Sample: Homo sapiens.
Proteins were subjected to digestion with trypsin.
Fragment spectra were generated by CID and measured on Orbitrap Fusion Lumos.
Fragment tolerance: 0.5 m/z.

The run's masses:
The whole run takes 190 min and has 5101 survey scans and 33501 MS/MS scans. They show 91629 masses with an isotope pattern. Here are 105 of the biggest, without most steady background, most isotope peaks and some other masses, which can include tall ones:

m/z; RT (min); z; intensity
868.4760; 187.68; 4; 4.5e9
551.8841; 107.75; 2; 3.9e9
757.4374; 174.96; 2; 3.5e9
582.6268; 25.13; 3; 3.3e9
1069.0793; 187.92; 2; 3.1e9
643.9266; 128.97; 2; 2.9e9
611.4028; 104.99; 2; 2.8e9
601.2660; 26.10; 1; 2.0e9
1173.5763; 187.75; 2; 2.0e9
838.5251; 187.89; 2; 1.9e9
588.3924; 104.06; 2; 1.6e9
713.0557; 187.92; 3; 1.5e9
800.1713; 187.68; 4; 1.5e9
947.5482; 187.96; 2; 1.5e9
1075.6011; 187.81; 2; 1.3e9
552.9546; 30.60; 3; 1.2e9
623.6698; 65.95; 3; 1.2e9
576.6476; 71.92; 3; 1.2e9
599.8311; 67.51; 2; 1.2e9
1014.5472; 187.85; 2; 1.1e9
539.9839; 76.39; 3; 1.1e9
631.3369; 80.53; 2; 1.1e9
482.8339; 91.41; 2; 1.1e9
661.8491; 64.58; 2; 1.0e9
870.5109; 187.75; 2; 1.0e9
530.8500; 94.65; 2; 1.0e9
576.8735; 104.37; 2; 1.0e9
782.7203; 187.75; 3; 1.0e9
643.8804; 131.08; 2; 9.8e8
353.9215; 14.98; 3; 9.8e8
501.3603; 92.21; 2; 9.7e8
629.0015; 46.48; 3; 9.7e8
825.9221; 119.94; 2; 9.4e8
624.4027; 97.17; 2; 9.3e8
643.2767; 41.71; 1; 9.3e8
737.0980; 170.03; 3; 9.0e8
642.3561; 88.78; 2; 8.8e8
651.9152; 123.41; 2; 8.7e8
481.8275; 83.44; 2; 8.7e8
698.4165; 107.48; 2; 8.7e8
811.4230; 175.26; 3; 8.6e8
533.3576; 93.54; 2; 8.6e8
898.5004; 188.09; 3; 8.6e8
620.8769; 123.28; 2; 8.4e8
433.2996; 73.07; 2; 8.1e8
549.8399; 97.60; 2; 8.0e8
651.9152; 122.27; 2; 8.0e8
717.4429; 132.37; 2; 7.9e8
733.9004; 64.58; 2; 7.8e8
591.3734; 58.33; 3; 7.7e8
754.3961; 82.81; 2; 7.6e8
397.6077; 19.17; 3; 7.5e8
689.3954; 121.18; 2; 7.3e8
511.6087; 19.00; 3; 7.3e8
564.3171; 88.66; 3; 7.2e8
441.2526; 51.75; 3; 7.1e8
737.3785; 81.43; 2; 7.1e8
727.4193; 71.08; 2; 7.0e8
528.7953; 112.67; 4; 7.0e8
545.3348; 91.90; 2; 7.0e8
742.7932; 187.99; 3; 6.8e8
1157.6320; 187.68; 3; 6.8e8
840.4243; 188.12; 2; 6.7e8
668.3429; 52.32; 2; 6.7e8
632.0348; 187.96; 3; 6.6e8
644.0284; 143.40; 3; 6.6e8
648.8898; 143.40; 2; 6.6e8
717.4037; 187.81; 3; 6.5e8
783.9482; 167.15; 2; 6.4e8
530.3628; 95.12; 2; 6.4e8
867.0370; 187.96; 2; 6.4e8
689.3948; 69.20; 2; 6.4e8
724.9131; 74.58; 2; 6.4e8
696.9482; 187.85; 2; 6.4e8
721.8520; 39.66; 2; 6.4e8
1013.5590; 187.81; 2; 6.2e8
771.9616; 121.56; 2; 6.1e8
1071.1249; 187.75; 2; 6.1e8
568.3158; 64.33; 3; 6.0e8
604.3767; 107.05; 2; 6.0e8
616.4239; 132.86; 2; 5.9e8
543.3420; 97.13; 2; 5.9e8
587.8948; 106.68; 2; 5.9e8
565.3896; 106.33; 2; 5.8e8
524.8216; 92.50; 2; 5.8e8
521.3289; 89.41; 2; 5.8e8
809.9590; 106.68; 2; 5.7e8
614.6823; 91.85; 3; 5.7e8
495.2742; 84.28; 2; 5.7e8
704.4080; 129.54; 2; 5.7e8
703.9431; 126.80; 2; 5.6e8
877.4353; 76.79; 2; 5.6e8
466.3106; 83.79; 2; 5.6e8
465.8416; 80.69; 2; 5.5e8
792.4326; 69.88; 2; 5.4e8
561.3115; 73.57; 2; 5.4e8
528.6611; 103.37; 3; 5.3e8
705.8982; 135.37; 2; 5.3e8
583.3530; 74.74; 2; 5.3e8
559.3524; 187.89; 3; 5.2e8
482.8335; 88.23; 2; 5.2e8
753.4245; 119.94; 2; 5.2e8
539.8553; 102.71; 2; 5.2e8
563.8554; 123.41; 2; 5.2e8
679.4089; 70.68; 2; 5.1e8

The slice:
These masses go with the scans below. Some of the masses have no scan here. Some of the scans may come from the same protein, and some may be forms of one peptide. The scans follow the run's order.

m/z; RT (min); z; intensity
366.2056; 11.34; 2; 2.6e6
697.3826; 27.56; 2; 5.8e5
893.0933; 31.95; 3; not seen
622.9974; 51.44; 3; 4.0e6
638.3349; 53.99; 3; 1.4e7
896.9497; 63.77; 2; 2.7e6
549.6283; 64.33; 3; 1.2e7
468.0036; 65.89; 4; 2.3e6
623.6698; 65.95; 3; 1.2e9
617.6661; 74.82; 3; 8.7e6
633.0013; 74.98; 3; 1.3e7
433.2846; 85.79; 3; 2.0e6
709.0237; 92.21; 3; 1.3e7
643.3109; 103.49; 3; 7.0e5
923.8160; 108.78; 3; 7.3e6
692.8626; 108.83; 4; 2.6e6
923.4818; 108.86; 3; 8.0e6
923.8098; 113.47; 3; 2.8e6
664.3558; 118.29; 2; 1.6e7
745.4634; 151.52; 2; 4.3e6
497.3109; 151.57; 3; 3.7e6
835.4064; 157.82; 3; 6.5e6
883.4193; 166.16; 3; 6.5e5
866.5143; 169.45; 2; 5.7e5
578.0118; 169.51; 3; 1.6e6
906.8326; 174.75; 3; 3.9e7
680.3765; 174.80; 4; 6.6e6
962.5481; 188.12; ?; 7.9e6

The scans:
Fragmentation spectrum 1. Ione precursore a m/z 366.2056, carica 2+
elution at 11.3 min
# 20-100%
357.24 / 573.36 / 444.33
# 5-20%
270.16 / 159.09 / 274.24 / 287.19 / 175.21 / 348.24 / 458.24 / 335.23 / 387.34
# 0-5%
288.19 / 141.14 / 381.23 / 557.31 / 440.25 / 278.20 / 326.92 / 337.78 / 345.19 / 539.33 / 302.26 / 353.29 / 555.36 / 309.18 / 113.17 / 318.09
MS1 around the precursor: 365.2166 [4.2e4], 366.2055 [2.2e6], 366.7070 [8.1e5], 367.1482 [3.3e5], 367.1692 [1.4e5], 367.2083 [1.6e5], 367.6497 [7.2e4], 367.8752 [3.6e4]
Peak assignments: -
Assignment: no peptide assigned

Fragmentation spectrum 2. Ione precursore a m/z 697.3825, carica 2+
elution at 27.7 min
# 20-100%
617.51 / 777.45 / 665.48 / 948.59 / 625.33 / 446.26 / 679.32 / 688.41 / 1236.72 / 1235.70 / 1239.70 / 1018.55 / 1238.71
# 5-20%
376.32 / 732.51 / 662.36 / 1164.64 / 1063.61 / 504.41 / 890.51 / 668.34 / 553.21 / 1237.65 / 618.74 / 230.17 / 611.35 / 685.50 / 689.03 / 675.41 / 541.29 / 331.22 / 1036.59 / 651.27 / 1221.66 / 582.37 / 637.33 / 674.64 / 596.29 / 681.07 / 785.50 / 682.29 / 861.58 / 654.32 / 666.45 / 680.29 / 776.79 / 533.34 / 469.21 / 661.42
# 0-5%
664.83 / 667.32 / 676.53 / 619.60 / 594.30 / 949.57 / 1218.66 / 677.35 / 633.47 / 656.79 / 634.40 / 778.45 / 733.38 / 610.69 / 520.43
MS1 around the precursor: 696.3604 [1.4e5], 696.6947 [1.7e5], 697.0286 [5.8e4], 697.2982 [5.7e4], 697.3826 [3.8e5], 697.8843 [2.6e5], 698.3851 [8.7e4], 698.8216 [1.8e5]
Peak assignments:
mz,ion
376.32,y1
504.41,y2
617.51,y3
732.51,y4
861.58,y5
948.59,y6
1063.61,y7
331.22,b1
446.26,b2
533.34,b3
662.36,b4
777.45,b5
890.51,b6
1018.55,b7
688.41,parent-H2O^2
733.38,y4 iso1
778.45,b5 iso1
949.57,y6 iso1
Assignment: [+229.1629]-TDSEDLQK[+229.1629] 0.99

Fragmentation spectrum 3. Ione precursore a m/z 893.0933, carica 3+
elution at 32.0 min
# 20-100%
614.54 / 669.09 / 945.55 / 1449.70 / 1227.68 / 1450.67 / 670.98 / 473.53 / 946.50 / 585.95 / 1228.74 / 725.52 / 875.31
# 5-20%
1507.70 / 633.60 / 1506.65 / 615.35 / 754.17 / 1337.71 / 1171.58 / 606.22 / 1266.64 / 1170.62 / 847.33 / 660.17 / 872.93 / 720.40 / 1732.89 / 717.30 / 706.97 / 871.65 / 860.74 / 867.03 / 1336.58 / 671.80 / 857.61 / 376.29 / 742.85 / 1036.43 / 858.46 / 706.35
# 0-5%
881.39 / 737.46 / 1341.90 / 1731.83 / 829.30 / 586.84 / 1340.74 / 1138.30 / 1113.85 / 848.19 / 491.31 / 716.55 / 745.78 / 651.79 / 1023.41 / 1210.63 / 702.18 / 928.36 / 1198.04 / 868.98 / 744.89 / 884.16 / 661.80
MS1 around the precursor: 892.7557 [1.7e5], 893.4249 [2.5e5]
Peak assignments:
mz,ion
376.29,y1
491.31,y2
606.22,y3
945.55,y6
473.53,y6^2
1170.62,y8
585.95,y8^2
1227.68,y9
614.54,y9^2
1340.74,y10
670.98,y10^2
706.35,y11^2
720.40,b5
1023.41,b8
633.60,b10^2
1336.58,b11
669.09,b11^2
1449.70,b12
725.52,b12^2
1506.65,b13
754.17,b13^2
1731.83,b15
1210.63,y9-NH3
744.89,b13-H2O^2
857.61,b15-H2O^2
946.50,y6 iso1
1228.74,y9 iso1
1450.67,b12 iso1
Assignment: [+229.1629]-GM[+15.9949]NGDSSENQALGPQPNQDDK[+229.1629] with an M+1 precursor 0.55 / [+229.1629]-GM[+15.9949]NGDSSEN[+0.9840]QALGPQPNQDDK[+229.1629] 0.40

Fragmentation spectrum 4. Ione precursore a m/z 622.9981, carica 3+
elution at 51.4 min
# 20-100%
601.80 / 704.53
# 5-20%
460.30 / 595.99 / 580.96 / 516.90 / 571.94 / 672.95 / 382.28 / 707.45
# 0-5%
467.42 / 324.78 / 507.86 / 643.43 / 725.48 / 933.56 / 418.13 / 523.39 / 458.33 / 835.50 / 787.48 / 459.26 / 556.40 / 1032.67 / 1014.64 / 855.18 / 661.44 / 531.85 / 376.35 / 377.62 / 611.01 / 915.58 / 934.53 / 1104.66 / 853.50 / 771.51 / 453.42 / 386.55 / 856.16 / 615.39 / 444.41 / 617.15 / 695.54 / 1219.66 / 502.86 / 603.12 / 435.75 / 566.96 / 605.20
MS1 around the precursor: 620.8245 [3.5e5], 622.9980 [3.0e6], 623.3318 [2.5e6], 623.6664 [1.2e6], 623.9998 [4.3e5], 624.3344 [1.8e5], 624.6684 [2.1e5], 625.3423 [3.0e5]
Peak assignments:
mz,ion
523.39,y2
707.45,y4
835.50,y5
1104.66,y8
1219.66,y9
324.78,b3^2
382.28,b4^2
933.56,b6
467.42,b6^2
1032.67,b7
516.90,b7^2
580.96,b8^2
672.95,b10^2
458.33,b6-H2O^2
507.86,b7-H2O^2
571.94,b8-H2O^2
601.80,y9-H2O^2 or y9-NH3^2
Assignment: [+229.1629]-RFDDAVVQS[-18.0106]DM[+15.9949]K[+229.1629] 0.40 / [+229.1629]-RFDDAVVQSD[-18.0106]M[+15.9949]K[+229.1629] 0.20 / [+229.1629]-RFDD[-18.0106]AVVQSDM[+15.9949]K[+229.1629] 0.05

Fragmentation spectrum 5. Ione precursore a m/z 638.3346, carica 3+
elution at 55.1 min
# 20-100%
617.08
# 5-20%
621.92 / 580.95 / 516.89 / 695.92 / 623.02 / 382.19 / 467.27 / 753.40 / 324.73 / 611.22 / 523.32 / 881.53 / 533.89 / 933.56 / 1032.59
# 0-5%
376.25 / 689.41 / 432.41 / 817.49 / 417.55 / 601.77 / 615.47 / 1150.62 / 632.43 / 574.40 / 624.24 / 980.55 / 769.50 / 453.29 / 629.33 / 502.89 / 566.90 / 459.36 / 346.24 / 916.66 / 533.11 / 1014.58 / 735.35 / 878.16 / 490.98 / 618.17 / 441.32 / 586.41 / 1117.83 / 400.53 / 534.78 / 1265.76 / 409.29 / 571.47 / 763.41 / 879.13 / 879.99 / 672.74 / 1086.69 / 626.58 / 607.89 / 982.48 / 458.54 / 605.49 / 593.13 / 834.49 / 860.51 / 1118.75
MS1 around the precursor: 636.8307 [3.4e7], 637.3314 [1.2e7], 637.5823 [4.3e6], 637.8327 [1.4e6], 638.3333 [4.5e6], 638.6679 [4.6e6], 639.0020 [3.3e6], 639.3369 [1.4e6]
Peak assignments:
mz,ion
376.25,y1
523.32,y2
753.40,y4
881.53,y5
980.55,y6
1150.62,y8
324.73,b3^2
382.19,b4^2
933.56,b6
467.27,b6^2
1032.59,b7
516.89,b7^2
580.95,b8^2
695.92,b10^2
769.50,b11^2
566.90,y8-H2O^2
817.49,b5-NH3
629.33,b9-H2O^2
632.43,parent-H2O^3
Assignment: [+229.1629]-RFDDAVVQS[+27.9949]DM[+15.9949]K[+229.1629] 0.85

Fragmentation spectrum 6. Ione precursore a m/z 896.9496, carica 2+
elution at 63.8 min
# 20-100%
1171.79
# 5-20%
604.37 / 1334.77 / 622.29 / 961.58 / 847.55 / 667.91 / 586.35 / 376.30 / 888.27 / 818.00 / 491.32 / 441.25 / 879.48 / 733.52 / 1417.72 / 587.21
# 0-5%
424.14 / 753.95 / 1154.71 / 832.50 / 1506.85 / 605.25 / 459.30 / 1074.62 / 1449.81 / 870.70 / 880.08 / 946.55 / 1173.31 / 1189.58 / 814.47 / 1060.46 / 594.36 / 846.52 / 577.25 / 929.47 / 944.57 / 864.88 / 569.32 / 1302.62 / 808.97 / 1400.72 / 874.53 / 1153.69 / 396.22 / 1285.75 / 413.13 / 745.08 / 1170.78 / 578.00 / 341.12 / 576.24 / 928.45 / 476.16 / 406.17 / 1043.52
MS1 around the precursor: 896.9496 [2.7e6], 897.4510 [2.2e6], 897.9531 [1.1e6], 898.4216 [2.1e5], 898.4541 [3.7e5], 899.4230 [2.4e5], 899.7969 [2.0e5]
Peak assignments:
mz,ion
376.30,y1
491.32,y2
733.52,y4
847.55,y5
961.58,y6
1074.62,y7
1171.79,y8
1334.77,y9
667.91,y9^2
1449.81,y10
1506.85,y11
753.95,y11^2
818.00,y12^2
459.30,b5
622.29,b6
832.50,b8
946.55,b9
1189.58,b11
1302.62,b12
1417.72,b13
1154.71,y8-NH3
441.25,b5-H2O
814.47,b8-H2O
928.45,b9-H2O
586.35,y8^2 or y3-H2O
604.37,y3 or b6-H2O
Assignment: TGQGDYPLNNELDK[+229.1629] 0.99

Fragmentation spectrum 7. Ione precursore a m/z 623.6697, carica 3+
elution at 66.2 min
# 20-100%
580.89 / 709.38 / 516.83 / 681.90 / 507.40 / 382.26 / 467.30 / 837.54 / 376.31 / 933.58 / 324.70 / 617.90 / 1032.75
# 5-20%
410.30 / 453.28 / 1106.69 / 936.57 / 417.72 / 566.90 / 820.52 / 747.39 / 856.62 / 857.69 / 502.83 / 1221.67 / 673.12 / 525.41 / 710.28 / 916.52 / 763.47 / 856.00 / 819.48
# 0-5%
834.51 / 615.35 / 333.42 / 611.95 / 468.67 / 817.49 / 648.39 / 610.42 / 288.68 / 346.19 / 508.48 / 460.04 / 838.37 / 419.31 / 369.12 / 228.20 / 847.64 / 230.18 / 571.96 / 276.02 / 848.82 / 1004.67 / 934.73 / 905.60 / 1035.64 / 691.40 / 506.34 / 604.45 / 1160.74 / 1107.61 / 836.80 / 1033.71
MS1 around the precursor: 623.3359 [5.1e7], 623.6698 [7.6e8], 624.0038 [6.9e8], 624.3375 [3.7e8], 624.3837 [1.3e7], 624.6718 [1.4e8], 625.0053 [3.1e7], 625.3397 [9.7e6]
Against scan 5, the neutral mass is about 43.99 Da lighter. Recurring here: that scan's b3^2, b4^2, b6, b6^2, b7, b7^2, b8^2 and y1. Moved by the same mass, divided by the ion's charge: scan 5's b11^2 to 747.39, y4 to 709.38, y5 to 837.54, y6 to 936.57, y8 to 1106.69.
Peak assignments:
mz,ion
376.31,y1
507.40,y2
709.38,y4
837.54,y5
419.31,y5^2
936.57,y6
1035.64,y7
1106.69,y8
1221.67,y9
648.39,b3
324.70,b3^2
763.47,b4
382.26,b4^2
834.51,b5
417.72,b5^2
933.58,b6
467.30,b6^2
1032.75,b7
516.83,b7^2
1160.74,b8
580.89,b8^2
681.90,b10^2
747.39,b11^2
604.45,y3-H2O
691.40,y4-H2O
819.48,y5-H2O
820.52,y5-NH3
817.49,b5-NH3
916.52,b6-NH3
617.90,parent-H2O^3
508.48,y2 iso1
710.28,y4 iso1
838.37,y5 iso1
934.73,b6 iso1
1033.71,b7 iso1
1107.61,y8 iso1
Assignment: [+229.1629]-RFDDAVVQSDMK[+229.1629] 0.99

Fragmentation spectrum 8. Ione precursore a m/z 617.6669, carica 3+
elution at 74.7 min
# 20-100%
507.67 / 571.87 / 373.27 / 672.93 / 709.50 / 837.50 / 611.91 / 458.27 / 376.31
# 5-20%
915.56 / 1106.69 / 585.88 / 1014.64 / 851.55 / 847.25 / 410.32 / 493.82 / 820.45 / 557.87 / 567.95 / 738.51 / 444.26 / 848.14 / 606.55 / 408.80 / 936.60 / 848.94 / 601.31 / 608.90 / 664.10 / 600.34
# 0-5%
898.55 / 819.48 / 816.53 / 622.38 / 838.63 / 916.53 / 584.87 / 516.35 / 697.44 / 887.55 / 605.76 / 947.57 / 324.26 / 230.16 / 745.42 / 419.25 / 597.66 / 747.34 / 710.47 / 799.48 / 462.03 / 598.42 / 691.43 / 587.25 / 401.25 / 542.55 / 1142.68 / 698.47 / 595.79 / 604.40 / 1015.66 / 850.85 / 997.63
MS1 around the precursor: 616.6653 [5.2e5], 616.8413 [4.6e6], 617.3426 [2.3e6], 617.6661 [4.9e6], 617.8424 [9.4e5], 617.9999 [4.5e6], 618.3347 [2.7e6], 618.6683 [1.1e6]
Relative to scan 7, the neutral mass is about 18.01 Da lighter. The peaks in common include scan 7's y1, y4, y5, y5^2, y6 and y8. Moved by the same mass, divided by the ion's charge: that scan's b4 to 745.42, b4^2 to 373.27, b5 to 816.53, b5^2 to 408.80, b6 to 915.56.
Peak assignments:
mz,ion
376.31,y1
622.38,y3
709.50,y4
837.50,y5
419.25,y5^2
936.60,y6
1106.69,y8
745.42,b4
373.27,b4^2
816.53,b5
408.80,b5^2
915.56,b6
458.27,b6^2
1014.64,b7
507.67,b7^2
1142.68,b8
571.87,b8^2
672.93,b10^2
738.51,b11^2
604.40,y3-H2O
691.43,y4-H2O
819.48,y5-H2O
820.45,y5-NH3
516.35,b2-NH3
799.48,b5-NH3
898.55,b6-NH3
997.63,b7-NH3
611.91,parent-H2O^3
710.47,y4 iso1
838.63,y5 iso1
916.53,b6 iso1
1015.66,b7 iso1
Assignment: [+229.1629]-RFDD[-18.0106]AVVQSDMK[+229.1629] 0.50 / [+229.1629]-RFD[-18.0106]DAVVQSDMK[+229.1629] 0.40

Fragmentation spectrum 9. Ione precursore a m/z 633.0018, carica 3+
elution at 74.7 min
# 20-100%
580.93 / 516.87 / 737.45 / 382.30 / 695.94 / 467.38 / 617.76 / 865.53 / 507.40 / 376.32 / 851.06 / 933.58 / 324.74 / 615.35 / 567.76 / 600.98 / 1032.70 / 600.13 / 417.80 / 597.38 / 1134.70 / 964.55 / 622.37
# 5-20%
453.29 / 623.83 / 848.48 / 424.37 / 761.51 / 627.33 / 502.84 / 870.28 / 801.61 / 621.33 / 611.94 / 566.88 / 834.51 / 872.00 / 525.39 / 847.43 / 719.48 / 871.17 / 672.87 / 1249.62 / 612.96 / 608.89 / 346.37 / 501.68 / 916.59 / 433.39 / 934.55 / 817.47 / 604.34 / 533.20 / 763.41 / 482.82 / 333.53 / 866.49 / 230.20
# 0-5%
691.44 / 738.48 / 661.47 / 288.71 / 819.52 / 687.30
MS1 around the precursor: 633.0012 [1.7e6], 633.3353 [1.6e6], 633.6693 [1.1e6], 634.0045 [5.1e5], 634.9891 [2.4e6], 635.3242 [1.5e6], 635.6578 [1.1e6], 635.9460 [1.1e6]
Compared with scan 5, this peptide measures about 16.00 Da lighter. The peaks in common include scan 5's b4^2, b6, b6^2, b7, b7^2, b8^2, b10^2 and y1. Moved by the same mass, divided by the ion's charge: scan 5's b11^2 to 761.51, y2 to 507.40, y4 to 737.45, y5 to 865.53, y6 to 964.55.
Peak assignments:
mz,ion
376.32,y1
507.40,y2
622.37,y3
737.45,y4
865.53,y5
433.39,y5^2
964.55,y6
482.82,y6^2
1134.70,y8
567.76,y8^2
1249.62,y9
324.74,b3^2
763.41,b4
382.30,b4^2
834.51,b5
417.80,b5^2
933.58,b6
467.38,b6^2
1032.70,b7
516.87,b7^2
580.93,b8^2
695.94,b10^2
761.51,b11^2
604.34,y3-H2O
719.48,y4-H2O
847.43,y5-H2O
848.48,y5-NH3
817.47,b5-NH3
916.59,b6-NH3
627.33,parent-H2O^3
738.48,y4 iso1
866.49,y5 iso1
934.55,b6 iso1
Assignment: [+229.1629]-RFDDAVVQS[+27.9949]DMK[+229.1629] 0.90

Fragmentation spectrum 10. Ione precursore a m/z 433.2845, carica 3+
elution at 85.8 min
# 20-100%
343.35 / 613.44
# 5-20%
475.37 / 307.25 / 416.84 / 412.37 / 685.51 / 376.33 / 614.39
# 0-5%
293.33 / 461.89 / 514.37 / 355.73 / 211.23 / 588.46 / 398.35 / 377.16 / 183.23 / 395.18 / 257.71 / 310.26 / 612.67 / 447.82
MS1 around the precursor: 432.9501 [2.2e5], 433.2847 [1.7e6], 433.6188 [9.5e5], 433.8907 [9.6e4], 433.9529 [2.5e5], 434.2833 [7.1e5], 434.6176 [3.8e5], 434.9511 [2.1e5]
Peak assignments:
mz,ion
376.33,y1
475.37,y2
588.46,y3
685.51,y4
343.35,y4^2
514.37,b2
613.44,b3
307.25,b3^2
355.73,b4^2
412.37,b5^2
461.89,b6^2
377.16,y1 iso1
614.39,b3 iso1
Assignment: [+229.1629]-HFVPLVK[+229.1629] 0.99

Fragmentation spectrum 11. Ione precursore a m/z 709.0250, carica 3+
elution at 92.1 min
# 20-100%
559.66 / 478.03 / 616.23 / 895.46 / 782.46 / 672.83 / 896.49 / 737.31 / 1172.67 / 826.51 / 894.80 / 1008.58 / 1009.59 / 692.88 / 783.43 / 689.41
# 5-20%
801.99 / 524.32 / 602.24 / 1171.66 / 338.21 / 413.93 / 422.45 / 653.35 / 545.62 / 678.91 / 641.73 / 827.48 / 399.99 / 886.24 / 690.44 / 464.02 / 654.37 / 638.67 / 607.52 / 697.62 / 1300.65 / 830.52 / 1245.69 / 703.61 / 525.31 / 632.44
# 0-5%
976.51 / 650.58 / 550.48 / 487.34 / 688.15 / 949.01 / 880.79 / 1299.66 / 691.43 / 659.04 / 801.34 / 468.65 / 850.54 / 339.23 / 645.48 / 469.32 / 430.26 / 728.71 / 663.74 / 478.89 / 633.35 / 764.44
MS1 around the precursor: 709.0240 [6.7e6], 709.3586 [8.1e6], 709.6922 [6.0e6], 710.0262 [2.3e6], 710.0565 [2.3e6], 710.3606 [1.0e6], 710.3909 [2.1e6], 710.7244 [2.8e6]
Peak assignments:
mz,ion
338.21,y2
524.32,y4
653.35,y5
782.46,y6
895.46,y7
1008.58,y8
1171.66,y9
1299.66,y10
650.58,y10^2
632.44,b4
689.41,b5
826.51,b6
413.93,b6^2
478.03,b7^2
559.66,b8^2
616.23,b9^2
672.83,b10^2
737.31,b11^2
894.80,b14^2
764.44,y6-H2O
550.48,b8-H2O^2
525.31,y4 iso1
654.37,y5 iso1
690.44,b5 iso1
783.43,y6 iso1
827.48,b6 iso1
896.49,y7 iso1
Assignment: [+229.1629]-PGFTGHQYLLEEGEYR 0.99

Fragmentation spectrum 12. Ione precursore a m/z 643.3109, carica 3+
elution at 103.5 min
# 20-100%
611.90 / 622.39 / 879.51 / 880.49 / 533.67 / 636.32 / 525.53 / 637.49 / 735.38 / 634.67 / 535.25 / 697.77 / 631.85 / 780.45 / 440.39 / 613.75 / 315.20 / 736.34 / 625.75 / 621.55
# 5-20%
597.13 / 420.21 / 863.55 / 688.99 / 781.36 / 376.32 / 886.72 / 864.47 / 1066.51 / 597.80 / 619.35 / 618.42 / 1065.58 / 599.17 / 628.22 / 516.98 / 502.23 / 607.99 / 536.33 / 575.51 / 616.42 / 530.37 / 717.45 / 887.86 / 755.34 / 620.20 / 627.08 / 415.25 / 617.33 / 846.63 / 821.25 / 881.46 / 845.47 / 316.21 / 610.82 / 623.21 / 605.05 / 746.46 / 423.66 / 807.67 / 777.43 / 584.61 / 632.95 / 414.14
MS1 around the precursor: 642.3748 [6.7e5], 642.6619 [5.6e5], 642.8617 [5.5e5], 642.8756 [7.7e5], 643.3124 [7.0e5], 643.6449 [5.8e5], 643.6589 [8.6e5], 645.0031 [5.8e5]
Peak assignments:
mz,ion
420.21,y3
535.25,y4
636.32,y5
735.38,y6
863.55,y7
525.53,y8^2
780.45,b5
879.51,b6
1065.58,b7
533.67,b7^2
697.77,b10^2
536.33,y4 iso1
781.36,b5 iso1
Assignment: [+229.1629]-SQDGYVWQVTDMNR 0.99

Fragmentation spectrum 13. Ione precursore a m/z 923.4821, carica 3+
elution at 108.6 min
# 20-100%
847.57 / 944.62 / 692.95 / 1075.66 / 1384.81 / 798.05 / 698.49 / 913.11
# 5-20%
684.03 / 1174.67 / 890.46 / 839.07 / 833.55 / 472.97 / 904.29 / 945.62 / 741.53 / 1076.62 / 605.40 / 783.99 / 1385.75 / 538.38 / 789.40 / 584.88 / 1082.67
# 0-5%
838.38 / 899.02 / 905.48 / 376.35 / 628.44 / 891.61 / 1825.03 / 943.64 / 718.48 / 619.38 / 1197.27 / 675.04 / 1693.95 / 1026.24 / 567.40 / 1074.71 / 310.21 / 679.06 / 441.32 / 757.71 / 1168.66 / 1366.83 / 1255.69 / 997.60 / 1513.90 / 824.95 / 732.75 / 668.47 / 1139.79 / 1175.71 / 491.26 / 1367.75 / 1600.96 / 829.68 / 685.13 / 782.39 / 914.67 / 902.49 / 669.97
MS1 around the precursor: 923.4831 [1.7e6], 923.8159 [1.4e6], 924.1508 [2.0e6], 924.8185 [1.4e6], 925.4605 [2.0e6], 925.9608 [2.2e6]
Peak assignments:
mz,ion
376.35,y1
605.40,y3
718.48,y4
847.57,y5
944.62,y6
472.97,y6^2
1075.66,y7
538.38,y7^2
1174.67,y8
1384.81,y10
1513.90,y11
757.71,y11^2
1600.96,y12
943.64,y15^2
567.40,b3
668.47,b4
997.60,b7
1168.66,b9
584.88,b9^2
1255.69,b10
628.44,b10^2
741.53,b12^2
798.05,b13^2
1693.95,b14
1825.03,b15
913.11,b15^2
1026.24,b17^2
1082.67,b18^2
1197.27,b20^2
619.38,b10-H2O^2
904.29,b15-H2O^2
684.03,b11-H2O^2 or y10-H2O^2
692.95,y10^2 or b11^2
945.62,y6 iso1
1076.62,y7 iso1
1175.71,y8 iso1
1385.75,y10 iso1
Assignment: [+229.1629]-SLHTNTNGNSEPLVMPEINDK[+229.1629] 0.99

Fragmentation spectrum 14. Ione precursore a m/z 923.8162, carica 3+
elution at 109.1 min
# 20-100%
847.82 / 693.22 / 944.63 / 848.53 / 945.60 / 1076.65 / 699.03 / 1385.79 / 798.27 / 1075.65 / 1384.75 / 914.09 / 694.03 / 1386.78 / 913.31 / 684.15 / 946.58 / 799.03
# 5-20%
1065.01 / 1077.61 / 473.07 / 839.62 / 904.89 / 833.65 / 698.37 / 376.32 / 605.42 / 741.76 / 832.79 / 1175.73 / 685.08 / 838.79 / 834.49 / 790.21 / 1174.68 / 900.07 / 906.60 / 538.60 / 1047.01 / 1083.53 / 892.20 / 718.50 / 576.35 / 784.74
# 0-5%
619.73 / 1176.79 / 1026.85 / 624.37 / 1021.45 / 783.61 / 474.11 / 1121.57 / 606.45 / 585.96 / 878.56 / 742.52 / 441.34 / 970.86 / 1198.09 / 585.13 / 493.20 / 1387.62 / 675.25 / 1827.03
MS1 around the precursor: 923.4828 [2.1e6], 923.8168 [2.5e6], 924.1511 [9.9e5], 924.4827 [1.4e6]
Peak assignments:
mz,ion
376.32,y1
605.42,y3
718.50,y4
944.63,y6
473.07,y6^2
1075.65,y7
538.60,y7^2
1174.68,y8
1384.75,y10
693.22,y10^2
1385.79,b11
741.76,b12^2
798.27,b13^2
913.31,b15^2
1026.85,b17^2
1083.53,b18^2
684.15,y10-H2O^2
847.82,y5 or b14^2
904.89,b15-H2O^2 or b15-NH3^2
606.45,y3 iso1
1386.78,b11 iso1
Assignment: [+229.1629]-SLHTNTN[+0.9840]GNSEPLVMPEINDK[+229.1629] 0.40 / [+229.1629]-SLHTNTNGNSEPLVMPEINDK[+229.1629] with an M+1 precursor 0.20 / [+229.1629]-SLHTN[+0.9840]TNGNSEPLVMPEINDK[+229.1629] 0.20 / [+229.1629]-SLHTNTNGN[+0.9840]SEPLVMPEINDK[+229.1629] 0.05

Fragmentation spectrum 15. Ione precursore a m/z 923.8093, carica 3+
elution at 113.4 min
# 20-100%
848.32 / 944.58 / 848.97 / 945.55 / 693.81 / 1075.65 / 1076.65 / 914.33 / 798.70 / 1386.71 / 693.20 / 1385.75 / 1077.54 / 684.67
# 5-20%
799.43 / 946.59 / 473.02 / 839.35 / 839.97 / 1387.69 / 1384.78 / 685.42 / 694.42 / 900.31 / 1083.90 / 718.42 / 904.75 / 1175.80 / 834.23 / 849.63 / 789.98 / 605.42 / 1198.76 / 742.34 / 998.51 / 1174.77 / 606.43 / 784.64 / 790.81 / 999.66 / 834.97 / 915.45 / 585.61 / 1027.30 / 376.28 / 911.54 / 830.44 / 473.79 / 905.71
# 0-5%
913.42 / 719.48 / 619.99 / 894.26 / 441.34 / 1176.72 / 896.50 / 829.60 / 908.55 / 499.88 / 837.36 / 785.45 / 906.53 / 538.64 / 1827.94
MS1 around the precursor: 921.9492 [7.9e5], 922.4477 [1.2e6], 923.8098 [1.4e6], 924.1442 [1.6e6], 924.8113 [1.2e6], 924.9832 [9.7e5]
Compared with scan 13, this peptide measures about 0.98 Da heavier. Recurring here: that scan's y3, y4, y6, y6^2, y7, y7^2, y8 and y10.
Peak assignments:
mz,ion
376.28,y1
605.42,y3
718.42,y4
944.58,y6
473.02,y6^2
1075.65,y7
538.64,y7^2
1174.77,y8
1384.78,y10
693.20,y10^2
998.51,b7
499.88,b7^2
585.61,b9^2
1385.75,b11
693.81,b11^2
742.34,b12^2
798.70,b13^2
848.32,b14^2
913.42,b15^2
829.60,y5-H2O
830.44,y5-NH3
848.97,y13-H2O^2
619.99,b10-H2O^2
904.75,b15-H2O^2
839.35,b14-H2O^2 or b14-NH3^2
719.48,y4 iso1
945.55,y6 iso1
Assignment: [+229.1629]-SLHTNTN[+0.9840]GNSEPLVMPEINDK[+229.1629] 0.80 / [+229.1629]-SLHTN[+0.9840]TNGNSEPLVMPEINDK[+229.1629] 0.15

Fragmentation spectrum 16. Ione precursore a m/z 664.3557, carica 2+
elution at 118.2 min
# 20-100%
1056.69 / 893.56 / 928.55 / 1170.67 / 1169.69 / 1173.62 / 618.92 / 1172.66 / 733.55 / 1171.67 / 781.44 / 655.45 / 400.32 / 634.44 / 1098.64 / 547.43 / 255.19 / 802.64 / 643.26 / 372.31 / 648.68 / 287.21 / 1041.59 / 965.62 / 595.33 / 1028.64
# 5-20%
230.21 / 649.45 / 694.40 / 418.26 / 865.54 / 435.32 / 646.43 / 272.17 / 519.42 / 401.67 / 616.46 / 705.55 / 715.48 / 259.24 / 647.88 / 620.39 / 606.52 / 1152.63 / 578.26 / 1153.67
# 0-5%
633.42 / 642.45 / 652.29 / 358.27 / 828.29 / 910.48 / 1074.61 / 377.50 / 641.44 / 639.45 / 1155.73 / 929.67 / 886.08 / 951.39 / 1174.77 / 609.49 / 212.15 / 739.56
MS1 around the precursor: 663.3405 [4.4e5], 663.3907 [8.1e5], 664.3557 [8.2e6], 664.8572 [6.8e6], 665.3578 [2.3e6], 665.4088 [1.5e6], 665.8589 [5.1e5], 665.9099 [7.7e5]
Peak assignments:
mz,ion
272.17,y2
435.32,y3
595.33,y4
694.40,y5
781.44,y6
928.55,y7
1041.59,y8
287.21,b1
400.32,b2
547.43,b3
634.44,b4
733.55,b5
893.56,b6
1056.69,b7
1153.67,b8
255.19,y2-NH3
418.26,y3-NH3
578.26,y4-NH3
910.48,y7-H2O
616.46,b4-H2O
715.48,b5-H2O
259.24,a1
372.31,a2
519.42,a3
606.52,a4
705.55,a5
865.54,a6
1028.64,a7
655.45,parent-H2O^2
929.67,y7 iso1
Assignment: [+229.1629]-GLFSVC[+57.0215]YPR 0.99

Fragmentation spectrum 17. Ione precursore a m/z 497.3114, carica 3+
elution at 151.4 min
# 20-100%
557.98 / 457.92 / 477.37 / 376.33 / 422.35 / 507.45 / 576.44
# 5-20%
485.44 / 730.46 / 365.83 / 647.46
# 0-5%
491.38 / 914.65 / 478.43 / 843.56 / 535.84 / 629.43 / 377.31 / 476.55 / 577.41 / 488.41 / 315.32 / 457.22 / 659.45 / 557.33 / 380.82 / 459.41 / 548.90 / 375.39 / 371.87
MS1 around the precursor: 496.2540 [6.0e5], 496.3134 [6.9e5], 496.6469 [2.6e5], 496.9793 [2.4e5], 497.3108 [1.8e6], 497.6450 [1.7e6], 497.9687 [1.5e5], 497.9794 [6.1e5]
Peak assignments:
mz,ion
376.33,y1
477.37,y2
576.44,y3
647.46,y4
659.45,b5
730.46,b6
365.83,b6^2
843.56,b7
422.35,b7^2
914.65,b8
457.92,b8^2
507.45,b9^2
557.98,b10^2
629.43,y4-H2O
491.38,parent-H2O^3
377.31,y1 iso1
478.43,y2 iso1
577.41,y3 iso1
Assignment: [+229.1629]-GGMALALAVTK[+229.1629] 0.99

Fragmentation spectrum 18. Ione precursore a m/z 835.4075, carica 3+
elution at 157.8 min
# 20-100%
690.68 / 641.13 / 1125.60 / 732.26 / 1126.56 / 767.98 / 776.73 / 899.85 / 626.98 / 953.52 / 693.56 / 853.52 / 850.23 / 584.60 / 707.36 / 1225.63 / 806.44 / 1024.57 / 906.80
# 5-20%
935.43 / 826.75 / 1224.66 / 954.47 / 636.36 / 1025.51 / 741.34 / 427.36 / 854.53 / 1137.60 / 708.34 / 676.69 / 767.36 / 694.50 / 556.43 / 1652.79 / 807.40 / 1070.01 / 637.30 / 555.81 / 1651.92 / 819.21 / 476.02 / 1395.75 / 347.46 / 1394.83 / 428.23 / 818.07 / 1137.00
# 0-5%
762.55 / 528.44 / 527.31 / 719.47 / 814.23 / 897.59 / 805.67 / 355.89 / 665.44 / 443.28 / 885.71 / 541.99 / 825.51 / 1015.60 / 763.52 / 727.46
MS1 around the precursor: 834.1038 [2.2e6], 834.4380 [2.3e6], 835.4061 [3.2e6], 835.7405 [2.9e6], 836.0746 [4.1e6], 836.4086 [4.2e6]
Peak assignments:
mz,ion
636.36,y5
707.36,y6
806.44,y7
953.52,y8
1024.57,y9
1125.60,y10
1224.66,y11
1394.83,y13
1651.92,y15
826.75,y15^2
906.80,y16^2
443.28,b2
556.43,b3
693.56,b4
347.46,b4^2
853.52,b5
427.36,b5^2
476.02,b6^2
555.81,b7^2
584.60,b8^2
641.13,b9^2
690.68,b10^2
741.34,b11^2
776.73,b12^2
850.23,b13^2
899.85,b14^2
1137.00,b18^2
897.59,y16-H2O^2
732.26,b11-H2O^2
528.44,a3
665.44,a4
825.51,a5
935.43,b15^2 or y8-H2O
637.30,y5 iso1
694.50,b4 iso1
708.34,y6 iso1
807.40,y7 iso1
854.53,b5 iso1
954.47,y8 iso1
1025.51,y9 iso1
1126.56,y10 iso1
Assignment: [+229.1629]-VNIHC[+57.0215]PC[+57.0215]GLVTAFVAC[+57.0215]EDGR 0.99

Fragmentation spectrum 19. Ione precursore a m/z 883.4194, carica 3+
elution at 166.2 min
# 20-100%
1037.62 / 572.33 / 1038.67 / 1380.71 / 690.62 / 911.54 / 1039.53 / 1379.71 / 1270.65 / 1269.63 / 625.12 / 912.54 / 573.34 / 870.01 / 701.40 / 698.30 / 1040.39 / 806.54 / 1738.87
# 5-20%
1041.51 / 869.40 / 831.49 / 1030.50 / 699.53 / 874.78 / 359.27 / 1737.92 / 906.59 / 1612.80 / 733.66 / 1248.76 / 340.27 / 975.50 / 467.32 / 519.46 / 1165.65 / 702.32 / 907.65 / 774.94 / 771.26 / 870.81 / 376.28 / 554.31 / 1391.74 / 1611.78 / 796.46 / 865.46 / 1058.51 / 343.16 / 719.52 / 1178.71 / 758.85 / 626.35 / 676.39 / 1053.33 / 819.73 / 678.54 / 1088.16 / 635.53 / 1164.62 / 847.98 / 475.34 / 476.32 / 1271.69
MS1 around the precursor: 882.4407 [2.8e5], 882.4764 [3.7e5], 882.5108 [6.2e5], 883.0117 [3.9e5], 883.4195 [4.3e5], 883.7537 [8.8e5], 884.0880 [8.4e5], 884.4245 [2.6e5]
Peak assignments:
mz,ion
475.34,y6
572.33,y7
911.54,y12
1058.51,y13
1269.63,y16
1611.78,y20
343.16,b1
906.59,b7
1037.62,b8
1248.76,b11
1379.71,b12
690.62,b12^2
1737.92,b16
869.40,b16^2
554.31,y7-H2O
831.49,b6-H2O
573.34,y7 iso1
907.65,b7 iso1
912.54,y12 iso1
1038.67,b8 iso1
Assignment: [+229.1629]-LYQSAGGMPGGMPGGFPGGGAPPSGGAS 0.90

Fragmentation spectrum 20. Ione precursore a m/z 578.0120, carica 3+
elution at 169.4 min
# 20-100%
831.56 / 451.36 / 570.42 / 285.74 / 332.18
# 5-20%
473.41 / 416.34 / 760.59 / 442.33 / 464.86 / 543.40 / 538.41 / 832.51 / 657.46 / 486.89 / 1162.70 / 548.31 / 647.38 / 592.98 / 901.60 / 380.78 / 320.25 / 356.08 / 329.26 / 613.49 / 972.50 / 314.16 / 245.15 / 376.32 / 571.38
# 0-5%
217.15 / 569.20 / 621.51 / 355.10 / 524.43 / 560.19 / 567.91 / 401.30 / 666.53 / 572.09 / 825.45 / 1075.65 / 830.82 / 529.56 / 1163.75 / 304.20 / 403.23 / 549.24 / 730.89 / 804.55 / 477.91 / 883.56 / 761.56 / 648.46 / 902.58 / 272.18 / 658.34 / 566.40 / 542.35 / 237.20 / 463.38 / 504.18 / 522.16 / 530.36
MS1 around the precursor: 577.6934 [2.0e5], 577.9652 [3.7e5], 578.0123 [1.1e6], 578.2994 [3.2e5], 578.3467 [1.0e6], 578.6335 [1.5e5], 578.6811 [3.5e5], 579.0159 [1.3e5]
Peak assignments:
mz,ion
376.32,y1
473.41,y2
570.42,y3
285.74,y3^2
657.46,y4
329.26,y4^2
804.55,y5
901.60,y6
451.36,y6^2
972.50,y7
486.89,y7^2
613.49,b4
760.59,b5
380.78,b5^2
831.56,b6
416.34,b6^2
464.86,b7^2
1075.65,b8
538.41,b8^2
1162.70,b9
883.56,y6-H2O
442.33,y6-H2O^2
477.91,y7-H2O^2
524.43,b3-H2O
529.56,b8-H2O^2
621.51,b10-H2O^2
401.30,a2
571.38,y3 iso1
658.34,y4 iso1
761.56,b5 iso1
832.51,b6 iso1
902.58,y6 iso1
1163.75,b9 iso1
Assignment: [+229.1629]-QALAFAPFSPPK[+229.1629] 0.99

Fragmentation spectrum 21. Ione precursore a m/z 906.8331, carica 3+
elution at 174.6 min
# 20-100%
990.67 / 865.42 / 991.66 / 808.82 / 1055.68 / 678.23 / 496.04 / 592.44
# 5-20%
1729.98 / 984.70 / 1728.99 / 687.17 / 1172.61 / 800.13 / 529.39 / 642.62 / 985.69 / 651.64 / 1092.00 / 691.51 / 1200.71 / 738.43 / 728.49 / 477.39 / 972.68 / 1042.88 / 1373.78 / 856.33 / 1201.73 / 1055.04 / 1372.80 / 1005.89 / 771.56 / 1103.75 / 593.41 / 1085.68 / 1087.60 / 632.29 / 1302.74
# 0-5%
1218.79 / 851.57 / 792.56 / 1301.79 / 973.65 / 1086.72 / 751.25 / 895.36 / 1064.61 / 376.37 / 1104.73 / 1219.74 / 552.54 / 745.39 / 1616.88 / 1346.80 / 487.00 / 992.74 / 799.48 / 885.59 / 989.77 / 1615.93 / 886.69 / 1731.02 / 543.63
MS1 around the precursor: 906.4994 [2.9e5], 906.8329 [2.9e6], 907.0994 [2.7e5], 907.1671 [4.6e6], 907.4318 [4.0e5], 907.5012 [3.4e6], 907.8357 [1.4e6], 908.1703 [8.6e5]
Peak assignments:
mz,ion
376.37,y1
477.39,y2
592.44,y3
691.51,y4
792.56,y5
990.67,y7
496.04,y7^2
1103.75,y8
552.54,y8^2
1218.79,y9
1346.80,y10
529.39,b3
771.56,b5
885.59,b6
984.70,b7
1301.79,b10
651.64,b10^2
1372.80,b11
687.17,b11^2
1615.93,b13
808.82,b13^2
1728.99,b14
865.42,b14^2
1172.61,b20^2
972.68,y7-H2O
1616.88,y13-NH3
678.23,b11-H2O^2
799.48,b13-H2O^2
642.62,b10-H2O^2 or b4
593.41,y3 iso1
985.69,b7 iso1
991.66,y7 iso1
1104.73,y8 iso1
1219.74,y9 iso1
1373.78,b11 iso1
Assignment: [+229.1629]-SLVLENVTDTAQDIPTTVDTK[+229.1629] 0.99

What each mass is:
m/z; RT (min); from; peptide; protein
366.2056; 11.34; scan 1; unlabelled; -
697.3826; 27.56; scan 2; [+229.1629]-TDSEDLQK[+229.1629]; PREPL
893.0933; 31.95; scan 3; [+229.1629]-GM[+15.9949]NGDSSENQALGPQPNQDDK[+229.1629] with an M+1 precursor (uncertain); CRYBG1
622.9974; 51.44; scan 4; [+229.1629]-RFDDAVVQS[-18.0106]DM[+15.9949]K[+229.1629] (only a guess); HSPA8, if the peptide is right
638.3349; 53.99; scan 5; [+229.1629]-RFDDAVVQS[+27.9949]DM[+15.9949]K[+229.1629]; HSPA8
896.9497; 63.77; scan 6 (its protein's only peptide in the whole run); TGQGDYPLNNELDK[+229.1629]; UFL1 (rests on one peptide)
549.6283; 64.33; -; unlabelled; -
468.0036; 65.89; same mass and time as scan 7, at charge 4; [+229.1629]-RFDDAVVQSDMK[+229.1629]; HSPA8
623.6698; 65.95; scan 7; [+229.1629]-RFDDAVVQSDMK[+229.1629]; HSPA8
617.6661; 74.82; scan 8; [+229.1629]-RFDD[-18.0106]AVVQSDMK[+229.1629] (site uncertain); HSPA8
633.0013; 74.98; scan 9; [+229.1629]-RFDDAVVQS[+27.9949]DMK[+229.1629]; HSPA8
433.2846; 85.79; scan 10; [+229.1629]-HFVPLVK[+229.1629]; PPP2R1A
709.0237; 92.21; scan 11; [+229.1629]-PGFTGHQYLLEEGEYR; CRYBG1
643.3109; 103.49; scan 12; [+229.1629]-SQDGYVWQVTDMNR; RO60
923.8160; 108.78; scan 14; [+229.1629]-SLHTNTN[+0.9840]GNSEPLVMPEINDK[+229.1629] (uncertain); CRYBG1
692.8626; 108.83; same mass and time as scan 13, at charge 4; [+229.1629]-SLHTNTNGNSEPLVMPEINDK[+229.1629]; CRYBG1
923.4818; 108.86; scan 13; [+229.1629]-SLHTNTNGNSEPLVMPEINDK[+229.1629]; CRYBG1
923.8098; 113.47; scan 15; [+229.1629]-SLHTNTN[+0.9840]GNSEPLVMPEINDK[+229.1629] (site uncertain); CRYBG1
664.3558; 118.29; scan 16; [+229.1629]-GLFSVC[+57.0215]YPR; PPP2R1A (or a close relative)
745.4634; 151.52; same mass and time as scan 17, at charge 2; [+229.1629]-GGMALALAVTK[+229.1629]; RO60
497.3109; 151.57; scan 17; [+229.1629]-GGMALALAVTK[+229.1629]; RO60
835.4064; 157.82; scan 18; [+229.1629]-VNIHC[+57.0215]PC[+57.0215]GLVTAFVAC[+57.0215]EDGR; L3HYPDH
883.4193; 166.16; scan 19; [+229.1629]-LYQSAGGMPGGMPGGFPGGGAPPSGGAS; HSPA8
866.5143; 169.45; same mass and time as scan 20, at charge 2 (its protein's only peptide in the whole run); [+229.1629]-QALAFAPFSPPK[+229.1629]; KMT5C (rests on one peptide)
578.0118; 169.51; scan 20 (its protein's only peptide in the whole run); [+229.1629]-QALAFAPFSPPK[+229.1629]; KMT5C (rests on one peptide)
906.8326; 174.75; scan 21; [+229.1629]-SLVLENVTDTAQDIPTTVDTK[+229.1629]; CRYBG1
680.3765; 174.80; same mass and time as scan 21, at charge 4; [+229.1629]-SLVLENVTDTAQDIPTTVDTK[+229.1629]; CRYBG1
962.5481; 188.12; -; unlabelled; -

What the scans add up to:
- Scans 3, 11, 13, 14, 15 and 21: 4 peptides of Beta/gamma crystallin domain-containing protein 1 (CRYBG1, Q9Y4K1). These scans cover residues 766-786, 825-845, 1202-1222 and 1687-1702 of its 2131 residues.
- Scans 5, 7, 8, 9 and 19: 2 peptides of Heat shock cognate 71 kDa protein (HSPA8, P11142). These scans cover residues 77-88 and 610-637 of its 646 residues. Scan 4 may belong here too.
- Scans 10 and 16: 2 peptides of Serine/threonine-protein phosphatase 2A 65 kDa regulatory subunit A alpha isoform (PPP2R1A, P30153). These scans cover residues 127-133 and 149-157 of its 589 residues. 1 of the peptides could also come from a close relative.
- Scans 12 and 17: 2 peptides of RNA-binding protein RO60 (RO60, P10155). These scans cover residues 19-32 and 160-170 of its 538 residues.